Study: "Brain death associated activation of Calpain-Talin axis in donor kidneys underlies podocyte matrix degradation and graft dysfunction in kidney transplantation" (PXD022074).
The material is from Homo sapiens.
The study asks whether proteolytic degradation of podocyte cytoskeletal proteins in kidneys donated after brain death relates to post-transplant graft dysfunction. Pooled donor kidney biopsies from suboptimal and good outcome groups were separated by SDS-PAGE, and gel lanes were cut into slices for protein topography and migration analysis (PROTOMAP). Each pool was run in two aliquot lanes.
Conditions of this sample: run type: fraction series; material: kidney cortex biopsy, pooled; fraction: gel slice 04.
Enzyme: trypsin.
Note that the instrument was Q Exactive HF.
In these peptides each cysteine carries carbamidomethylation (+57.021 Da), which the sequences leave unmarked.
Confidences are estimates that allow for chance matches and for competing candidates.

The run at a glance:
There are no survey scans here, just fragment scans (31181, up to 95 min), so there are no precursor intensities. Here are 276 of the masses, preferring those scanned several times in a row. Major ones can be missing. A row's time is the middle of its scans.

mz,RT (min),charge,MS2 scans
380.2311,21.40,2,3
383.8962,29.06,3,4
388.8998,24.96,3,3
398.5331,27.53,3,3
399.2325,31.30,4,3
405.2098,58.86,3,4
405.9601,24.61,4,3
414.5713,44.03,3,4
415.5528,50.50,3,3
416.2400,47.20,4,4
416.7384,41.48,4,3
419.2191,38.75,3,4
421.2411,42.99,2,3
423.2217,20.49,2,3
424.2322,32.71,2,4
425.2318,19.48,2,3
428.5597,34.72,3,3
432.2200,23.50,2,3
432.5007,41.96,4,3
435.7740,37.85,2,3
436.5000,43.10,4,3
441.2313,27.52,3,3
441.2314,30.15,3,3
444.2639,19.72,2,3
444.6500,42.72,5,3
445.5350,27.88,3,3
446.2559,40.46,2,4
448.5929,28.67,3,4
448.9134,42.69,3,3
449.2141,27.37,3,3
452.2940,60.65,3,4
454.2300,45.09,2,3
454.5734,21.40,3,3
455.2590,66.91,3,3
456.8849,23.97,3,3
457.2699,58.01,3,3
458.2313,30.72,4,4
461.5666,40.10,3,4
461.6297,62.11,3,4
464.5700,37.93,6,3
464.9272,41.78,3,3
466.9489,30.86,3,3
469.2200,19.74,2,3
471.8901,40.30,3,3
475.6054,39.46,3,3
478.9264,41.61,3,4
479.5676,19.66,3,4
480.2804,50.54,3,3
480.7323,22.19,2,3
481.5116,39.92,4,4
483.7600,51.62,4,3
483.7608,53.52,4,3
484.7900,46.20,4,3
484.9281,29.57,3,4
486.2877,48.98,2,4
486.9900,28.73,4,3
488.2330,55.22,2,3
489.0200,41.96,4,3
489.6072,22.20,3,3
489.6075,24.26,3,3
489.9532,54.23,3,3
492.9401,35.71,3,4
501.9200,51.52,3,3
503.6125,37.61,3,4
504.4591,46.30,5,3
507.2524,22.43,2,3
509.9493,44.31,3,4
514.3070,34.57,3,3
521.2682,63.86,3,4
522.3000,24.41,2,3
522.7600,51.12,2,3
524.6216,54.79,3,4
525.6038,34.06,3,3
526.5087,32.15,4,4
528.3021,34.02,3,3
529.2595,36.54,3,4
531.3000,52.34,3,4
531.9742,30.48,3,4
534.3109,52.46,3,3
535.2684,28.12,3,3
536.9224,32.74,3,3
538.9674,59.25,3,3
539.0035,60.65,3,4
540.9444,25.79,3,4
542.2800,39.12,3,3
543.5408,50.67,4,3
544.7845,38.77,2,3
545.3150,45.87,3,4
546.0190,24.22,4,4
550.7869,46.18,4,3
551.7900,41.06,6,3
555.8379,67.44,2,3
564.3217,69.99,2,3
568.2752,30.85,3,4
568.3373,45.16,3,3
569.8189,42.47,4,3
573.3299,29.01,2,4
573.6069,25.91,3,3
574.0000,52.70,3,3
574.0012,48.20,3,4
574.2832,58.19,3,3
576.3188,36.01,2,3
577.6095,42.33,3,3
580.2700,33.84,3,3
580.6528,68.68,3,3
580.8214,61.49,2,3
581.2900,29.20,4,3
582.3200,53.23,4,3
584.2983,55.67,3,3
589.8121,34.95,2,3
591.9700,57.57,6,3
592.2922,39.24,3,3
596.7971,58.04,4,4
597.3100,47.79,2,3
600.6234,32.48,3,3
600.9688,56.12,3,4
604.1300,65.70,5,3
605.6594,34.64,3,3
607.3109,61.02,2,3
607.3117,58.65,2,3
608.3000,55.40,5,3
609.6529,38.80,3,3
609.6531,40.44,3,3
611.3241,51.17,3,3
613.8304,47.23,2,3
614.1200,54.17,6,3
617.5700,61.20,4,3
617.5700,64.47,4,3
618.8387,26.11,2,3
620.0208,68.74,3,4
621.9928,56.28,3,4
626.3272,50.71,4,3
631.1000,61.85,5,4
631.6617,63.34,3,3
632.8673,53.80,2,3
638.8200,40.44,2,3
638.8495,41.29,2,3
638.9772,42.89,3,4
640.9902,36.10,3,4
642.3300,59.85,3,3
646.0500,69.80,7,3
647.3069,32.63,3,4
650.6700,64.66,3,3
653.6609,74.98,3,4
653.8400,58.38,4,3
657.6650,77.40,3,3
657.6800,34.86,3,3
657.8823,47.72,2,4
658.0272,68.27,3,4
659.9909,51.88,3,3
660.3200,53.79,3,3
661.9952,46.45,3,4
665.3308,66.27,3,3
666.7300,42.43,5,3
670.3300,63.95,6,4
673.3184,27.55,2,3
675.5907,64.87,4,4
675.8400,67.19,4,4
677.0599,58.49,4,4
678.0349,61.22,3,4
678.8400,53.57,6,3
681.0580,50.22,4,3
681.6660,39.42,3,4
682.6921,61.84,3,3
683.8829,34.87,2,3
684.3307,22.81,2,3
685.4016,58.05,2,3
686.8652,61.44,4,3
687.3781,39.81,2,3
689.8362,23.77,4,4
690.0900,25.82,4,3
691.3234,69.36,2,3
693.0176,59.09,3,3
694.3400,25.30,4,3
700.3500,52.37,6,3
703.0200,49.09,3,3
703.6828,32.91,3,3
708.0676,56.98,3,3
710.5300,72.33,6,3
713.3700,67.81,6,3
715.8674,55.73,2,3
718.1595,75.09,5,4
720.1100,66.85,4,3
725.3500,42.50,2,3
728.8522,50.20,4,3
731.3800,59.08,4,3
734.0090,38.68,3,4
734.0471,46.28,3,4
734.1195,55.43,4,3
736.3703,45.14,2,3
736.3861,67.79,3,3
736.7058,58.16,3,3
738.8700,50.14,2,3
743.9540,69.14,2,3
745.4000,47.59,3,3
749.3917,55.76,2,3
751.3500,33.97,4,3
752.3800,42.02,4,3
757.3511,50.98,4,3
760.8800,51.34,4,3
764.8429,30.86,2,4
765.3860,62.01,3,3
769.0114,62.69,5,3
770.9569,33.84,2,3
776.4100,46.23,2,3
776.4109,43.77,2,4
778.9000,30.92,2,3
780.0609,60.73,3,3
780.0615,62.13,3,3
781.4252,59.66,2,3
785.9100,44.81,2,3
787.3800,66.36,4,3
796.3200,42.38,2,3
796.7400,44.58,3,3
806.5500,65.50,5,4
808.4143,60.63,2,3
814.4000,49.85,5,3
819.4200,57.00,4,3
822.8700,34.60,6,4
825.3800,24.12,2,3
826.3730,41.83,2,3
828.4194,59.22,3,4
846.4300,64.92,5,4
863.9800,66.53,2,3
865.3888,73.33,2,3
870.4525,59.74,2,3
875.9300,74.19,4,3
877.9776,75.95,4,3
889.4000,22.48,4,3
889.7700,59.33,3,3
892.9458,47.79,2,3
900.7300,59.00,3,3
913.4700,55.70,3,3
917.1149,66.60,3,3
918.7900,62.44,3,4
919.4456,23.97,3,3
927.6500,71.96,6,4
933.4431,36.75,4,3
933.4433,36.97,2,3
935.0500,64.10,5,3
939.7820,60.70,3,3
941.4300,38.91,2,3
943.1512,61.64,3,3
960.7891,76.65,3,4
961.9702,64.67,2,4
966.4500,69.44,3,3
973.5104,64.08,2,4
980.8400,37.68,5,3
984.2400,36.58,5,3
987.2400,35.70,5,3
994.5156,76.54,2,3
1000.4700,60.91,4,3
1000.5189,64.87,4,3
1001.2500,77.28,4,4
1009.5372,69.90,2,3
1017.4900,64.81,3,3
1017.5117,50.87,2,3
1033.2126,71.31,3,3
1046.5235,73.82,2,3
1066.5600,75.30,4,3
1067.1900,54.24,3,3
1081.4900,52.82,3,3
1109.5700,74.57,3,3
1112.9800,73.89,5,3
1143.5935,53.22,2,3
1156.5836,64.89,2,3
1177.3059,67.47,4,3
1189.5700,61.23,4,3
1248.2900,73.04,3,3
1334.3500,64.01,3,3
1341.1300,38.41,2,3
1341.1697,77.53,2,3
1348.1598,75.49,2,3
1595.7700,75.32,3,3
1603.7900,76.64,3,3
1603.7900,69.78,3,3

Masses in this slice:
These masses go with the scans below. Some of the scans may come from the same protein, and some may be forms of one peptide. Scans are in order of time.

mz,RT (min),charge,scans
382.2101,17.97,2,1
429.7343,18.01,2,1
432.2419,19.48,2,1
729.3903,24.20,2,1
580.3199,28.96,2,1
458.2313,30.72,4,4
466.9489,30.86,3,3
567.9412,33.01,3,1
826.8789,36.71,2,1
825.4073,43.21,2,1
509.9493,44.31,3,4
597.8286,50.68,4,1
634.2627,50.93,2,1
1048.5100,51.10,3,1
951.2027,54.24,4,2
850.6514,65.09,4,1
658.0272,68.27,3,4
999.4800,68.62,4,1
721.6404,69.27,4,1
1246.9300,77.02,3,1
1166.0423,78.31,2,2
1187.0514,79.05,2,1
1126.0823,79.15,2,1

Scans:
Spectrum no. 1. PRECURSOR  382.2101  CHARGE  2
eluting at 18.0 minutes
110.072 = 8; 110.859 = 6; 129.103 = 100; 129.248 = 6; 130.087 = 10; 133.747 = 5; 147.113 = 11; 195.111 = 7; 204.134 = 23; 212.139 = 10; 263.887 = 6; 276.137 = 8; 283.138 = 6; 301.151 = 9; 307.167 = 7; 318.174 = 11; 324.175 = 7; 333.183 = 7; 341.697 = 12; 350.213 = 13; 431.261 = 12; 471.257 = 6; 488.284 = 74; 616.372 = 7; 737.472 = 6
Annotated peaks:
ion	m/z
y1 +K	147.11
y2 +G	204.13
y3 +N	318.17
y4 +L	431.26
y5 +G	488.28
y6 +K	616.37
b2 +M(+15.99)K	276.14
y1-H2O	129.10
y1-NH3	130.09
y3-NH3	301.15
y5-NH3	471.26
b2-CH4SO	212.14
precursor-CH4SO(2+)	350.21
Putative peptide: M(+15.99)KGLNGK
Match probability: 99%
Protein: Spectrin alpha chain, non-erythrocytic 1 (SPTAN1, Q13813)

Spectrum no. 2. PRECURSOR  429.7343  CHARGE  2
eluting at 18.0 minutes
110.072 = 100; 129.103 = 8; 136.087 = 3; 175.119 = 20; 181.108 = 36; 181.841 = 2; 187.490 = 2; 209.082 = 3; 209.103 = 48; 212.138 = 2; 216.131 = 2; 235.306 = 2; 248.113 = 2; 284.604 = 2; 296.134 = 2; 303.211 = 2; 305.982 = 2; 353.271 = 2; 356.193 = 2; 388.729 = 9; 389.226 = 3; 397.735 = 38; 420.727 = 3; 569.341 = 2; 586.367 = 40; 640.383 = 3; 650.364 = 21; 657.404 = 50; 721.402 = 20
Annotated peaks:
ion	m/z
y1 +R	175.12
y2 +K	303.21
y5 +SLM(+15.99)	650.36
y6 +A	721.40
b2 +HA	209.10
b3 +S	296.13
y5-CH4SO	586.37
y6-CH4SO	657.40
a2	181.11
precursor-CH4SO(2+)	397.74
precursor-H2O(2+)	420.73
imm(H)	110.07
Putative peptide: HASLM(+15.99)KR
Match probability: 99%
Protein: Spectrin alpha chain, non-erythrocytic 1 (SPTAN1, Q13813)

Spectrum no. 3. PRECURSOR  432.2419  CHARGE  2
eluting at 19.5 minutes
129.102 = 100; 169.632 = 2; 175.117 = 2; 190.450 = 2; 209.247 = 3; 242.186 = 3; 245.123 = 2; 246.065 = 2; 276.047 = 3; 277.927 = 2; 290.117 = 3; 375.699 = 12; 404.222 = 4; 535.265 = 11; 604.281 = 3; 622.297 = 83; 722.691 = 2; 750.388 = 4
Annotated peaks:
ion	m/z
y1 +R	175.12
y4 +AAS	404.22
y5 +M	535.27
y6 +S	622.30
y7 +K	750.39
y7(2+)	375.70
b2 +IK	242.19
y2-NH3	245.12
y6-H2O	604.28
int SMA	290.12
Putative peptide: IKSMAASR
Match probability: 99%
Protein: Spectrin alpha chain, non-erythrocytic 1 (SPTAN1, Q13813)

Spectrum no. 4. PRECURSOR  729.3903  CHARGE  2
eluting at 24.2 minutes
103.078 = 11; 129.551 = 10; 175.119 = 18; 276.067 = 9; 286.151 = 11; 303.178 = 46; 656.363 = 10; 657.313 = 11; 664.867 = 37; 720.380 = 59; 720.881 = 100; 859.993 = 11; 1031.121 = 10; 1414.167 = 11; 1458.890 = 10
Annotated peaks:
ion	m/z
y1 +R	175.12
y2 +Q	303.18
y10(2+)	664.87
b2 +ER	286.15
precursor-H2O(2+)	720.38
precursor-NH3(2+)	720.88
Putative peptide: ERELELQKEQR
Match probability: 99%
Protein: Spectrin alpha chain, non-erythrocytic 1 (SPTAN1, Q13813)

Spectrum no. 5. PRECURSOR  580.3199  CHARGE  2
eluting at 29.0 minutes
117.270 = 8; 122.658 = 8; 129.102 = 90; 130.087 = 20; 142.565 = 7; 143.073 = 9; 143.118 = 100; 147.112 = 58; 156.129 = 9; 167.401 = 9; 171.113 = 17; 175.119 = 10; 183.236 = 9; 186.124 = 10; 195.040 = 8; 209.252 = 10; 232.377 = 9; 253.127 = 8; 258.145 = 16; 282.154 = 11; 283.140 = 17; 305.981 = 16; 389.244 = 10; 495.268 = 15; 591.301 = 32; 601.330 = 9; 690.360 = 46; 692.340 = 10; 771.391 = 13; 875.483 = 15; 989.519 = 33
Annotated peaks:
ion	m/z
y1 +K	147.11
y3 +LE	389.24
y5 +SD	591.30
y6 +V	690.36
y8 +GK	875.48
y9 +N	989.52
y9(2+)	495.27
b2 +GL	171.11
b8	771.39
y1-H2O	129.10
y1-NH3	130.09
y2-H2O	258.15
a2	143.12
int GK	186.12
Putative peptide: GLNGKVSDLEK
Match probability: 99%
Protein: Spectrin alpha chain, non-erythrocytic 1 (SPTAN1, Q13813)

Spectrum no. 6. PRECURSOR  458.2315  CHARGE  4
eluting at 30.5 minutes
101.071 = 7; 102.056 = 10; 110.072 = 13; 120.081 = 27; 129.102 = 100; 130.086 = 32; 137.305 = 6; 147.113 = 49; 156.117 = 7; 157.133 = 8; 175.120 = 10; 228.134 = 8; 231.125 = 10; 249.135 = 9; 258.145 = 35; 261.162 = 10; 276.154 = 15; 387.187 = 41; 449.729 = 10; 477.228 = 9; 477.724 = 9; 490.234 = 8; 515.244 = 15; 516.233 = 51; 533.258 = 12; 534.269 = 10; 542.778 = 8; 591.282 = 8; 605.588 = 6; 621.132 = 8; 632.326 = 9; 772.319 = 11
Annotated peaks:
ion	m/z
y1 +K	147.11
y2 +E	276.15
y4 +QE	533.26
y5 +V	632.33
b6	772.32
b9(2+) +KAI	542.78
y1-H2O	129.10
y1-NH3	130.09
y2-H2O	258.15
y3-H2O	387.19
y4-H2O	515.24
y4-NH3	516.23
b2-NH3	249.14
b8-H2O(2+)	477.23
b8-NH3(2+)	477.72
b9-NH3(2+)	534.27
b10-NH3(2+)	591.28
int IN	228.13
imm(Q)	101.07
imm(E)	102.06
imm(H)	110.07
imm(F)	120.08
Putative peptide: KHEDFDKAINVQEEK
Match probability: 90%
Protein: Spectrin alpha chain, non-erythrocytic 1 (SPTAN1, Q13813)

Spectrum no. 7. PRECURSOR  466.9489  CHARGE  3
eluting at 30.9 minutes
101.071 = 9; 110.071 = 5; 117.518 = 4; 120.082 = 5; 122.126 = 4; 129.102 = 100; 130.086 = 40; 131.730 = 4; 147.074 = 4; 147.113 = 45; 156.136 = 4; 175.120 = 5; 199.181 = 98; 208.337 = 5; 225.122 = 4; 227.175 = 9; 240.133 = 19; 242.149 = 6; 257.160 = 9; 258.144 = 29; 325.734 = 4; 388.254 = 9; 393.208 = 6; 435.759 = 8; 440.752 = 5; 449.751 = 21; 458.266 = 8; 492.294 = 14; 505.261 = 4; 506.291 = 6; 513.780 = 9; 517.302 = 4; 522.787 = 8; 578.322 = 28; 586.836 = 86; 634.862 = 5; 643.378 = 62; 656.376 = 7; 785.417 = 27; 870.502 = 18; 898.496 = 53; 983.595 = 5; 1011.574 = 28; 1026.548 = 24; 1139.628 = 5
Annotated peaks:
ion	m/z
y1 +K	147.11
y3 +LQ	388.25
y4 +E	517.30
y7(2+) +REL	458.27
y8(2+) +E	522.79
y9(2+) +K	586.84
y10(2+) +I	643.38
b2 +II	227.18
b8	1011.57
b8(2+)	506.29
y1-H2O	129.10
y1-NH3	130.09
y2-H2O	257.16
y2-NH3	258.14
y7-NH3	898.50
y7-NH3(2+)	449.75
y8-H2O	1026.55
y8-H2O(2+)	513.78
y9-NH3(2+)	578.32
y10-NH3(2+)	634.86
a2	199.18
int LQ	242.15
imm(Q)	101.07
Putative peptide: IIKERELELQK
Match probability: 99%
Protein: Spectrin alpha chain, non-erythrocytic 1 (SPTAN1, Q13813)

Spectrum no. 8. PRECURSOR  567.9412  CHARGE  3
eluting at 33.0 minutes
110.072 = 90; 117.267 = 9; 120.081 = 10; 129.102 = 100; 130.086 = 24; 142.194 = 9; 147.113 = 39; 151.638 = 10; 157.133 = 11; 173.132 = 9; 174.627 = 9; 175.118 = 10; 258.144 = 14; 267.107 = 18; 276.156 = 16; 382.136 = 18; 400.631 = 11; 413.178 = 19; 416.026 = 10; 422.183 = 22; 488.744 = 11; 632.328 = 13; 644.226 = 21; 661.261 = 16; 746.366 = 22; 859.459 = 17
Relative to scan 6, this peptide measures about 128.10 Da lighter. Shared peaks include that scan's y1, y2 and y5. Shifted by that mass: scan 6's b6 to 644.23 (b5 here).
Annotated peaks:
ion	m/z
y1 +K	147.11
y2 +E	276.16
y5 +VQE	632.33
y6 +N	746.37
y7 +I	859.46
b2 +HE	267.11
b3 +D	382.14
b5 +FD	644.23
b7(2+) +KA	422.18
y1-H2O	129.10
y1-NH3	130.09
y2-H2O	258.14
b7-H2O(2+)	413.18
imm(H)	110.07
imm(F)	120.08
Putative peptide: HEDFDKAINVQEEK
Match probability: 99%
Protein: Spectrin alpha chain, non-erythrocytic 1 (SPTAN1, Q13813)

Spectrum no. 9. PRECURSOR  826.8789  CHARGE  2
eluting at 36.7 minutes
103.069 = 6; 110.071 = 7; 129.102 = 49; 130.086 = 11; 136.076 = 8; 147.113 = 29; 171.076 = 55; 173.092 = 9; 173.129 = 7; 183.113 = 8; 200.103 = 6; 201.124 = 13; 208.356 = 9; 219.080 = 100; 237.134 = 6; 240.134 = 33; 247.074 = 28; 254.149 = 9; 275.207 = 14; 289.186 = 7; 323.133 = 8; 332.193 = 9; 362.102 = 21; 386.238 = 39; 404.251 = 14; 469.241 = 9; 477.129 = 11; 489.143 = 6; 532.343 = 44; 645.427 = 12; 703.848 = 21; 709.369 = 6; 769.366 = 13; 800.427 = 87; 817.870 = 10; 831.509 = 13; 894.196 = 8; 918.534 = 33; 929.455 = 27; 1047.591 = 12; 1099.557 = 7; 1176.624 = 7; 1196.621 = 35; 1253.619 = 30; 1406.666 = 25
Annotated peaks:
ion	m/z
y1 +K	147.11
y2 +K	275.21
y3 +E	404.25
y4 +K	532.34
y5 +I	645.43
y6 +W	831.51
y7 +S	918.53
y8 +E	1047.59
y9 +E	1176.62
y11 +DD	1406.67
y11(2+)	703.85
y12(2+) +M	769.37
b2 +DM	247.07
b3 +D	362.10
b4 +D	477.13
y1-H2O	129.10
y1-NH3	130.09
y3-H2O	386.24
a2	219.08
precursor-H2O(2+)	817.87
int DDEE	489.14
Putative peptide: DMDDEESWIKEKK
Match probability: 99%
Protein: Spectrin alpha chain, non-erythrocytic 1 (SPTAN1, Q13813)

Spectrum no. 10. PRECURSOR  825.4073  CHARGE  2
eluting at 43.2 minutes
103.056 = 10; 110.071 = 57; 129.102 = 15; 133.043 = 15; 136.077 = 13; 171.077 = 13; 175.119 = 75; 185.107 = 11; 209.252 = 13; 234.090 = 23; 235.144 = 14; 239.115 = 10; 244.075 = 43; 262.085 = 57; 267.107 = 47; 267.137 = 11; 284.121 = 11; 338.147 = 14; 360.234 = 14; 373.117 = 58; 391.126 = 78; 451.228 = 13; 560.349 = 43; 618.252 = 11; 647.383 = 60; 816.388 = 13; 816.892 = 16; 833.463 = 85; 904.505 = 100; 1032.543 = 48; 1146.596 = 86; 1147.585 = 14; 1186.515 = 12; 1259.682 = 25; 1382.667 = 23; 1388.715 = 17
Annotated peaks:
ion	m/z
y1 +R	175.12
y3 +GK	360.23
y5 +SL	560.35
y6 +S	647.38
y7 +W	833.46
y8 +A	904.51
y9 +Q	1032.54
y10 +N	1146.60
y11 +L	1259.68
y12 +E	1388.72
b2 +CT	262.09
b3 +E	391.13
b5 +LN	618.25
b2-H2O	244.08
b3-H2O	373.12
a1	133.04
a2	234.09
precursor-H2O(2+)	816.39
precursor-NH3(2+)	816.89
Putative peptide: CTELNQAWSSLGKR
Match probability: 99%
Protein: Spectrin alpha chain, non-erythrocytic 1 (SPTAN1, Q13813)

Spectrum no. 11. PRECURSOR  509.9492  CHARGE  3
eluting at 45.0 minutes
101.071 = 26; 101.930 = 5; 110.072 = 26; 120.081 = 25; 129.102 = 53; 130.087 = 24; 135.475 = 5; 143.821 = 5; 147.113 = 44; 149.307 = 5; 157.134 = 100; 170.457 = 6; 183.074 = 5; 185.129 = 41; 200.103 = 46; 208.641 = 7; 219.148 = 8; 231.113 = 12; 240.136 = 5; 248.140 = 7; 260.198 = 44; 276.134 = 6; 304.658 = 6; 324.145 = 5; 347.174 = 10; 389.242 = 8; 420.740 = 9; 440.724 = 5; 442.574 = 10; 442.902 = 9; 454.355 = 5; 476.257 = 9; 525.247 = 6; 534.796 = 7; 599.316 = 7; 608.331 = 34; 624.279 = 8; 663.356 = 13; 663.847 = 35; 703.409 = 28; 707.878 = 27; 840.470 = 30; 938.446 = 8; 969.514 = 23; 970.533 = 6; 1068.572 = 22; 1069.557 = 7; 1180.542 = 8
Annotated peaks:
ion	m/z
y1 +K	147.11
y2 +L	260.20
y3 +E	389.24
y5 +WK	703.41
y6 +H	840.47
y6(2+)	420.74
y7 +E	969.51
y8 +V	1068.57
y8(2+)	534.80
y9(2+) +F	608.33
y11(2+) +AQ	707.88
b2 +LA	185.13
y1-H2O	129.10
y1-NH3	130.09
y7-H2O(2+)	476.26
y9-H2O(2+)	599.32
y10-H2O(2+)	663.36
y10-NH3(2+)	663.85
a2	157.13
int AQ	200.10
int QF-CO	248.14
int QF	276.13
int HW	324.15
int AQF	347.17
imm(Q)	101.07
imm(H)	110.07
imm(F)	120.08
Putative peptide: LAQFVEHWKELK
Match probability: 99%
Protein: Spectrin alpha chain, non-erythrocytic 1 (SPTAN1, Q13813)

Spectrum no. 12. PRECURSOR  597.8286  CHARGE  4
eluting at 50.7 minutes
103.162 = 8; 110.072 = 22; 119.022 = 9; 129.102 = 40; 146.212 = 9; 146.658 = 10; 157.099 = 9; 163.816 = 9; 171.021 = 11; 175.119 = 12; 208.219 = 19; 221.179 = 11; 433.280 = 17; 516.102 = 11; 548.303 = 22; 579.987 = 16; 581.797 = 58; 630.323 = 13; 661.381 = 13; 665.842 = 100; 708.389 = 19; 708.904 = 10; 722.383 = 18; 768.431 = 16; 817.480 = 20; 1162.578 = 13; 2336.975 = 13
Annotated peaks:
ion	m/z
y4	433.28
y5 +D	548.30
y6 +L	661.38
y8 +GV	817.48
b10	1162.58
b10(2+)	581.80
b11(2+) +P	630.32
b12(2+) +A	665.84
b13(2+) +I	722.38
y1-H2O	129.10
int GV	157.10
imm(H)	110.07
Putative peptide: (+42.01)-RLEAELAAHEPAIQGVLDTGKK
Match probability: 35%
Protein: Spectrin alpha chain, non-erythrocytic 1 (SPTAN1, Q13813), if the peptide is right

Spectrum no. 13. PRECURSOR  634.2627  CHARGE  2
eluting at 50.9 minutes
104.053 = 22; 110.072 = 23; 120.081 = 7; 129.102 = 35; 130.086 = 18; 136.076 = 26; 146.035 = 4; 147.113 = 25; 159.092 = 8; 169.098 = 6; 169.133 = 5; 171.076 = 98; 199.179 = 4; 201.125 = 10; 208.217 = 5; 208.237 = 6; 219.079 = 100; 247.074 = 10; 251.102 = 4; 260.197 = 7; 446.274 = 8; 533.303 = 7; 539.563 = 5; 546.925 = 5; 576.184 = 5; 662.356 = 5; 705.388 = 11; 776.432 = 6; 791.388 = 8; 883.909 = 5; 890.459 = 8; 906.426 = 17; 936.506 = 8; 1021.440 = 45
Relative to scan 9, the neutral mass is about 385.23 Da lighter. Recurring here: scan 9's b2 and y1. Moved by the same mass: that scan's y5 to 260.20 (y2 here), y6 to 446.27 (y3 here), y7 to 533.30 (y4 here), y8 to 662.36 (y5 here), y9 to 791.39 (y6 here).
Annotated peaks:
ion	m/z
y1 +K	147.11
y2 +I	260.20
y3 +W	446.27
y4 +S	533.30
y5 +E	662.36
y6 +E	791.39
y7 +D	906.43
y8 +D	1021.44
b2 +DM	247.07
y1-H2O	129.10
y1-NH3	130.09
a2	219.08
imm(M)	104.05
imm(W)	159.09
Putative peptide: DMDDEESWIK
Match probability: 99%
Protein: Spectrin alpha chain, non-erythrocytic 1 (SPTAN1, Q13813)

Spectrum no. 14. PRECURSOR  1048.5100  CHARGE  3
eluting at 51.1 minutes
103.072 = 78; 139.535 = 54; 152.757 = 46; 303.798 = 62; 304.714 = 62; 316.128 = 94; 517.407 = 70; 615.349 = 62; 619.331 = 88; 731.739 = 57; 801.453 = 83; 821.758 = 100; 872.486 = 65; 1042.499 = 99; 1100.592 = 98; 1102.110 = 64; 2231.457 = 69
Annotated peaks:
ion	m/z
y5	615.35
y7 +SV	801.45
y8 +A	872.49
y10 +DL	1100.59
y11(2+) +H	619.33
b2 +EW	316.13
precursor-NH3(3+)	1042.50
Putative peptide: EWIEEKNQALNTDNYGHDLASVQALQR as its M+1 isotope
Match probability: 25%
Not ruled out: EWIEEKNQALNTDN(+0.98)YGHDLASVQALQR (prob. 10%); EWIEEKN(+0.98)QALNTDNYGHDLASVQALQR (prob. 10%); EWIEEKNQALN(+0.98)TDNYGHDLASVQALQR (prob. 10%)
Protein: Spectrin alpha chain, non-erythrocytic 1 (SPTAN1, Q13813), if the peptide is right

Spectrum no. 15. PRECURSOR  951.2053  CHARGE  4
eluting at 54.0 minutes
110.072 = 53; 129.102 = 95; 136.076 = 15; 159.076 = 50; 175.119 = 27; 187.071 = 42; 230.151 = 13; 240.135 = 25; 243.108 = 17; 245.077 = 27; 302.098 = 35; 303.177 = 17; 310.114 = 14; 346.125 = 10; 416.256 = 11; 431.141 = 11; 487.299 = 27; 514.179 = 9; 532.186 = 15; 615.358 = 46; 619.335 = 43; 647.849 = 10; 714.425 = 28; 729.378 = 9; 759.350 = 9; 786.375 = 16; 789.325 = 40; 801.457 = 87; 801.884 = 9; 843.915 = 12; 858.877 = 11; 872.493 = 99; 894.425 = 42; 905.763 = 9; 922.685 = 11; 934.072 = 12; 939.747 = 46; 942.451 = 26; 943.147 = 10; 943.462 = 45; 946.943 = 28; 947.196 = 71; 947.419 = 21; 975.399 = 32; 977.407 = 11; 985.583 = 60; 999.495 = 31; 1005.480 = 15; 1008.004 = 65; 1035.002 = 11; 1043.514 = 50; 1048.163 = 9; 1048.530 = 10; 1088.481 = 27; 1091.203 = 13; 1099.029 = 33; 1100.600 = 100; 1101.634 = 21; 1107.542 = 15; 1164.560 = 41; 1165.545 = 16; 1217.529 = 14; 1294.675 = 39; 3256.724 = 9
Annotated peaks:
ion	m/z
y1 +R	175.12
y2 +Q	303.18
y3 +L	416.26
y4 +A	487.30
y5 +Q	615.36
y6 +V	714.43
y7 +S	801.46
y8 +A	872.49
y9 +L	985.58
y10 +D	1100.60
y11(2+) +H	619.34
y12 +G	1294.68
y12(2+)	647.85
y13(2+) +Y	729.38
y15(2+) +DN	843.92
y18(2+) +LNT	1008.00
y19(2+) +A	1043.51
y20(2+) +Q	1107.54
y21(2+) +N	1164.56
y25(3+)	943.15
y27(3+) +EW	1048.16
b2 +DA	187.07
b3 +D	302.10
b4 +E	431.14
b5 +T	532.19
b7 +KE	789.33
b8 +W	975.40
b9 +I	1088.48
b10 +E	1217.53
b14(2+)	858.88
b15(2+) +A	894.43
b24(3+)	939.75
y18-NH3(2+)	999.50
y19-NH3(2+)	1035.00
y20-NH3(2+)	1099.03
b5-H2O	514.18
b16-NH3(2+)	942.45
a2	159.08
precursor-NH3(4+)	946.94
int TK	230.15
int NQ	243.11
int DE	245.08
int GHD	310.11
int DET	346.13
imm(H)	110.07
imm(Y)	136.08
precursor-NH3(4+) iso1	947.20
Putative peptide: DADETKEWIEEKNQALNTDNYGHDLASVQALQR
Match probability: 99%
Protein: Spectrin alpha chain, non-erythrocytic 1 (SPTAN1, Q13813)

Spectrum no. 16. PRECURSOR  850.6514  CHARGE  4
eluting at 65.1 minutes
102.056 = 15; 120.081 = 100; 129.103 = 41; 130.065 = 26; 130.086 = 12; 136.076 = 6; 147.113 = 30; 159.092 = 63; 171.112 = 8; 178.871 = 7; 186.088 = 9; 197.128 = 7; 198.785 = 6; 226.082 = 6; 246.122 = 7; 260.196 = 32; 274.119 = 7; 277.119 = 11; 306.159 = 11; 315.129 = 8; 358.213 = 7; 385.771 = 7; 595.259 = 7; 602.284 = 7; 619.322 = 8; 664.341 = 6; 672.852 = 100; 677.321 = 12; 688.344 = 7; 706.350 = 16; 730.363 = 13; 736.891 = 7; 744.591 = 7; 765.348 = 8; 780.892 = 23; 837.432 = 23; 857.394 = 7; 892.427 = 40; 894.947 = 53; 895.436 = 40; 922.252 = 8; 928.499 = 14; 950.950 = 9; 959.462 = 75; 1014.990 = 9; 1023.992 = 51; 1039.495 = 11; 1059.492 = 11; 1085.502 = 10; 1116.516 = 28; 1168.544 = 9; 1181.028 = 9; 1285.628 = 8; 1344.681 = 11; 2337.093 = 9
Annotated peaks:
ion	m/z
y1 +K	147.11
y2 +I	260.20
y11	1344.68
y11(2+)	672.85
y12(2+) +D	730.36
y13(2+) +T	780.89
y14(2+) +L	837.43
y15(2+) +D	894.95
y16(2+) +E	959.46
y17(2+) +E	1023.99
y18(2+) +A	1059.49
y19(2+) +N	1116.52
y20(2+) +E	1181.03
b4	358.21
b6 +FN	619.32
b7 +S	706.35
b8 +W	892.43
b9 +F	1039.50
b10 +E	1168.54
b12(2+) +NA	677.32
y1-H2O	129.10
y1-NH3	130.09
y11-NH3(2+)	664.34
y16-NH3(2+)	950.95
y17-H2O(2+)	1014.99
b6-NH3	602.28
b7-H2O	688.34
int NA	186.09
int PV	197.13
int SW-CO	246.12
int SW	274.12
int FE	277.12
int ENA	315.13
imm(E)	102.06
imm(F)	120.08
imm(W)	159.09
Putative peptide: KASAFNSWFENAEEDLTDPVRCNSLEEIK
Match probability: 99%
Protein: Spectrin alpha chain, non-erythrocytic 1 (SPTAN1, Q13813)

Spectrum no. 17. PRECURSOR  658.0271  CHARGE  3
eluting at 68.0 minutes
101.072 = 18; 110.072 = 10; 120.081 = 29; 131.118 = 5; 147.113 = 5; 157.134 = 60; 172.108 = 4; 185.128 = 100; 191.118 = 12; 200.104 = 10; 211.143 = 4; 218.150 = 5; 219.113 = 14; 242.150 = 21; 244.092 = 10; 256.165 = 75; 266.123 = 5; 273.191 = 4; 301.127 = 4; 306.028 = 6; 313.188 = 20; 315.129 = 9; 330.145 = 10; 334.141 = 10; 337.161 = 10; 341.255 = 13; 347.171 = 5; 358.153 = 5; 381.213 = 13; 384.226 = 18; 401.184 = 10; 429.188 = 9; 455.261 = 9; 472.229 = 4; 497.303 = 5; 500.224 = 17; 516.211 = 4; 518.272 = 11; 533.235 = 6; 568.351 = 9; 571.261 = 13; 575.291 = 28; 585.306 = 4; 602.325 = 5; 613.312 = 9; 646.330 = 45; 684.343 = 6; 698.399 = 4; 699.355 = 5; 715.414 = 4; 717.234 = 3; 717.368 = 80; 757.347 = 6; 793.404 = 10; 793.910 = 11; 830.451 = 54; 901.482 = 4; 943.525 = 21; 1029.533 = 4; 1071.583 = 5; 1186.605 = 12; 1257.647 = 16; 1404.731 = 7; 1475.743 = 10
Annotated peaks:
ion	m/z
y1 +K	147.11
y2 +A	218.15
y3 +Y	381.21
y4 +H	518.27
y5 +G	575.29
y6 +A	646.33
y7 +A	717.37
y8 +I	830.45
y9 +L	943.53
y10 +Q	1071.58
y12 +AD	1257.65
y13 +F	1404.73
b2 +IA	185.13
b3 +A	256.17
b5 +LQ	497.30
b6 +A	568.35
b7 +F	715.41
b9 +AD	901.48
b10 +Q	1029.53
y11-NH3(2+)	585.31
y15-H2O(2+)	793.40
y15-NH3(2+)	793.91
a2	157.13
int QA-CO	172.11
int AF-CO	191.12
int QA	200.10
int AF	219.11
int LQ	242.15
int DQ	244.09
int AGH	266.12
int HY	301.13
int ALQ	313.19
int ADQ	315.13
int FAD	334.14
int AAGH	337.16
int QAF	347.17
int GHY	358.15
int AALQ	384.23
int AGHY	429.19
imm(Q)	101.07
imm(H)	110.07
imm(F)	120.08
Putative peptide: IAALQAFADQLIAAGHYAK
Match probability: 99%
Protein: Spectrin alpha chain, non-erythrocytic 1 (SPTAN1, Q13813)

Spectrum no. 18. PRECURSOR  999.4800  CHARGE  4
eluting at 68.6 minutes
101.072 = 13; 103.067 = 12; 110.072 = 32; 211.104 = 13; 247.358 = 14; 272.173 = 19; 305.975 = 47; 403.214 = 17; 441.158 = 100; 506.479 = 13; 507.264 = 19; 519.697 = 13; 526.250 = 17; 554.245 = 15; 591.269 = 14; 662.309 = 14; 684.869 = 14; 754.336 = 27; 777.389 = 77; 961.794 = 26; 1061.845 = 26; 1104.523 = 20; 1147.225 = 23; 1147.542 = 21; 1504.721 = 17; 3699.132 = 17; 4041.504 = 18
Annotated peaks:
ion	m/z
y2 +PR	272.17
y3 +M	403.21
y5 +GM	591.27
y6 +Y	754.34
b12(2+)	684.87
b21(3+)	777.39
imm(Q)	101.07
Putative peptide: LKDINKVAEDLESEGLM(+15.99)AEEVQAVQQQEVYGMMPR as its M+1 isotope
Match probability: 25%
Not ruled out: LKDINKVAEDLESEGLM(+15.99)AEEVQ(+0.98)AVQQQEVYGMMPR (prob. 10%); LKDINKVAEDLESEGLM(+15.99)AEEVQAVQ(+0.98)QQEVYGMMPR (prob. 5%); LKDINKVAEDLESEGLM(+15.99)AEEVQAVQQQ(+0.98)EVYGMMPR (prob. 5%)
Protein: Spectrin alpha chain, non-erythrocytic 1 (SPTAN1, Q13813), if the peptide is right

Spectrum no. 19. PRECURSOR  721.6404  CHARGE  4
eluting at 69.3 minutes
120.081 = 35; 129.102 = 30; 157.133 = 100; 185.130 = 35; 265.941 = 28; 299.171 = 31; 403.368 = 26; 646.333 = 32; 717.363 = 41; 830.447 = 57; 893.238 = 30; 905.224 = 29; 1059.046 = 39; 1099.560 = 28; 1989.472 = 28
Compared with scan 17, this peptide measures about 911.47 Da heavier. The peaks in common include that scan's y6, y7 and y8.
Annotated peaks:
ion	m/z
y6	646.33
y7 +A	717.36
y8 +I	830.45
b2 +AI	185.13
b3 +N	299.17
y1-H2O	129.10
a2	157.13
imm(F)	120.08
Putative peptide: AINVQEEKIAALQAFADQLIAAGHYAK
Match probability: 60%
Protein: Spectrin alpha chain, non-erythrocytic 1 (SPTAN1, Q13813), if the peptide is right

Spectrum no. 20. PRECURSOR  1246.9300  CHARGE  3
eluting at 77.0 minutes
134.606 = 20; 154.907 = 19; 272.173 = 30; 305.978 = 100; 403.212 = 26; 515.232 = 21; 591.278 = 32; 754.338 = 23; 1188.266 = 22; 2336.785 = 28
Annotated peaks:
ion	m/z
y2 +PR	272.17
y3 +M	403.21
y5 +GM	591.28
y6 +Y	754.34
Putative peptide: DINKVAEDLESEGLMAEEVQAVQQQEVYGMMPR as its M+2 isotope
Match probability: 50%
Protein: Spectrin alpha chain, non-erythrocytic 1 (SPTAN1, Q13813), if the peptide is right

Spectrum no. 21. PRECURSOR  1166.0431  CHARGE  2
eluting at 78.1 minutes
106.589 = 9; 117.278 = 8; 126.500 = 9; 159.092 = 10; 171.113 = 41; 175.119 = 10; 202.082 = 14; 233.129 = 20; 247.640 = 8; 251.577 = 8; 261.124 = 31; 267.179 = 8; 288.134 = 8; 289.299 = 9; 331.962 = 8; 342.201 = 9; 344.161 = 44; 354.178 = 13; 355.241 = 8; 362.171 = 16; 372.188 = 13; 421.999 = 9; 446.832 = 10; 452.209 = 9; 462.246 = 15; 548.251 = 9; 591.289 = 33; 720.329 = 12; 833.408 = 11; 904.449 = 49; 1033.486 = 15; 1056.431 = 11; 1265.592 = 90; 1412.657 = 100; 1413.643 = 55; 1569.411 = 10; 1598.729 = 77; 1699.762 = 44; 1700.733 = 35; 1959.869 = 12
Annotated peaks:
ion	m/z
y1 +R	175.12
y3 +TW	462.25
y4 +E	591.29
y5 +E	720.33
y6 +L	833.41
y7 +A	904.45
y8 +E	1033.49
y10 +TM	1265.59
y11 +F	1412.66
y12 +W	1598.73
y13 +T	1699.76
y15 +PY	1959.87
b2 +VA	171.11
b4 +SN	372.19
b4-H2O	354.18
b5-NH3	452.21
int SN	202.08
int PY-CO	233.13
int PY	261.12
int TW	288.13
int PYT-H2O	344.16
int PYT	362.17
int PYTW	548.25
imm(W)	159.09
Putative peptide: VASNPYTWFTMEALEETWR
Match probability: 99%
Protein: Spectrin alpha chain, non-erythrocytic 1 (SPTAN1, Q13813)

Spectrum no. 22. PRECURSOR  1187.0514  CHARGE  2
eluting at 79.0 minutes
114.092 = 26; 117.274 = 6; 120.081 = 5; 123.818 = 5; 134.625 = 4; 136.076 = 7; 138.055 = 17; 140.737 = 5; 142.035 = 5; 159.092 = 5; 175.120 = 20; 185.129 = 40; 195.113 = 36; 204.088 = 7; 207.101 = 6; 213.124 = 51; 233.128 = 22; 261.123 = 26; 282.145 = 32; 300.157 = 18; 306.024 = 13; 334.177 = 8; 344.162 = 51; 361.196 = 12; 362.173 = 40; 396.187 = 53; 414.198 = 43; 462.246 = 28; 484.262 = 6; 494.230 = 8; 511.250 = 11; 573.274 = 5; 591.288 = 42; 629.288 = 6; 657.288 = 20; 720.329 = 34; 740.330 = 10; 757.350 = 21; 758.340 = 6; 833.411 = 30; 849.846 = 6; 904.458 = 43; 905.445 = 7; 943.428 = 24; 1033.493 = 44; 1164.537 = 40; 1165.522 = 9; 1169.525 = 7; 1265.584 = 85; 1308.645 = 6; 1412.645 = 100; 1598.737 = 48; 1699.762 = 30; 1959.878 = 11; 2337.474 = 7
Relative to scan 21, the neutral mass is about 42.02 Da heavier. Recurring here: scan 21's y6, y7, y8, y10, y11, y12, y13 and y15. Shifted by that mass: scan 21's b2 to 213.12, b4 to 414.20.
Annotated peaks:
ion	m/z
y1 +R	175.12
y2 +W	361.20
y3 +T	462.25
y4 +E	591.29
y5 +E	720.33
y6 +L	833.41
y7 +A	904.46
y8 +E	1033.49
y9 +M	1164.54
y10 +T	1265.58
y11 +F	1412.65
y12 +W	1598.74
y13 +T	1699.76
y15 +PY	1959.88
b2 +(+42.01)-VA	213.12
b3 +S	300.16
b4 +N	414.20
b5 +P	511.25
y4-H2O	573.27
b2-H2O	195.11
b3-H2O	282.15
b4-H2O	396.19
b5-NH3	494.23
b6-NH3	657.29
b7-H2O	757.35
b7-NH3	758.34
b8-H2O	943.43
a1	114.09
a2	185.13
int PY-CO	233.13
int PY	261.12
int PYT-H2O	344.16
int PYT	362.17
imm(F)	120.08
imm(Y)	136.08
imm(W)	159.09
Putative peptide: (+42.01)-VASNPYTWFTMEALEETWR
Match probability: 85%
Protein: Spectrin alpha chain, non-erythrocytic 1 (SPTAN1, Q13813)

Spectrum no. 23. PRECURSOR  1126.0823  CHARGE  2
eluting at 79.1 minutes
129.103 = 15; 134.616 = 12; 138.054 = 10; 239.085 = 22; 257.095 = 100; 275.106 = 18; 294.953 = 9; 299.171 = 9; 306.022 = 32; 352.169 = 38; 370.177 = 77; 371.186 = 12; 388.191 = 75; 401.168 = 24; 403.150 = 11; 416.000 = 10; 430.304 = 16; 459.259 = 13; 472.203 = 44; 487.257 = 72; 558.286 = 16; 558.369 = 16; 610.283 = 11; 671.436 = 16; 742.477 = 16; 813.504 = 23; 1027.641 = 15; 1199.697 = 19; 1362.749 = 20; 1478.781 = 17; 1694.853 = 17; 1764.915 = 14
Annotated peaks:
ion	m/z
y4	430.30
y5 +Q	558.37
y6 +I	671.44
y7 +A	742.48
y8 +A	813.50
y10 +TL	1027.64
y12 +GD	1199.70
y13 +Y	1362.75
y17	1764.92
b2 +(+26.02)-M(+15.99)T	275.11
b3 +L	388.19
b4 +V	487.26
b5 +A	558.29
y1-H2O	129.10
b2-H2O	257.10
b3-H2O	370.18
a4	459.26
int IQG	299.17
Putative peptide: (+26.02)-M(+15.99)TLVASEDYGDTLAAIQGLLK
Match probability: 90%
Protein: Spectrin alpha chain, non-erythrocytic 1 (SPTAN1, Q13813)

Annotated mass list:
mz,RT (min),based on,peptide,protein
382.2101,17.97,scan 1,M(+15.99)KGLNGK,SPTAN1
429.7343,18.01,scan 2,HASLM(+15.99)KR,SPTAN1
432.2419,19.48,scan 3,IKSMAASR,SPTAN1
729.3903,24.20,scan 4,ERELELQKEQR,SPTAN1
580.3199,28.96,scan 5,GLNGKVSDLEK,SPTAN1
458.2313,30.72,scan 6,KHEDFDKAINVQEEK,SPTAN1
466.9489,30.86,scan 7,IIKERELELQK,SPTAN1
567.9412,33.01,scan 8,HEDFDKAINVQEEK,SPTAN1
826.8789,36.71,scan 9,DMDDEESWIKEKK,SPTAN1
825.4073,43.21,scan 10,CTELNQAWSSLGKR,SPTAN1
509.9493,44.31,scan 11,LAQFVEHWKELK,SPTAN1
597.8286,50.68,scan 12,(+42.01)-RLEAELAAHEPAIQGVLDTGKK (only a guess),"SPTAN1, if the peptide is right"
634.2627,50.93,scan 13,DMDDEESWIK,SPTAN1
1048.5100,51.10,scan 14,EWIEEKNQALNTDNYGHDLASVQALQR as its M+1 isotope (only a guess),"SPTAN1, if the peptide is right"
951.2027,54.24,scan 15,DADETKEWIEEKNQALNTDNYGHDLASVQALQR,SPTAN1
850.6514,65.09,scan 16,KASAFNSWFENAEEDLTDPVRCNSLEEIK,SPTAN1
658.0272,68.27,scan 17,IAALQAFADQLIAAGHYAK,SPTAN1
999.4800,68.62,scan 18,LKDINKVAEDLESEGLM(+15.99)AEEVQAVQQQEVYGMMPR as its M+1 isotope (only a guess),"SPTAN1, if the peptide is right"
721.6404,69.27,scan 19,AINVQEEKIAALQAFADQLIAAGHYAK (uncertain),"SPTAN1, if the peptide is right"
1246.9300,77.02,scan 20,DINKVAEDLESEGLMAEEVQAVQQQEVYGMMPR as its M+2 isotope (only a guess),"SPTAN1, if the peptide is right"
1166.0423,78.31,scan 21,VASNPYTWFTMEALEETWR,SPTAN1
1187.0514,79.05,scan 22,(+42.01)-VASNPYTWFTMEALEETWR,SPTAN1
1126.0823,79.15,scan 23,(+26.02)-M(+15.99)TLVASEDYGDTLAAIQGLLK,SPTAN1

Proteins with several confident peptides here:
- Scans 1, 2, 3, 4, 5, 6, 7, 8, 9, 10, 11, 13, 15, 16, 17, 21, 22 and 23: 17 peptides of Spectrin alpha chain, non-erythrocytic 1 (SPTAN1, Q13813). These scans cover residues 1241-1273, 1314-1327, 1486-1519, 1749-1756, 1772-1784, 1845-1856, 1890-1910, 1951-1963, 2058-2064, 2099-2127, 2162-2180 and 2185-2198 of its 2472 residues. Scans 12, 14, 18, 19 and 20 may belong here too.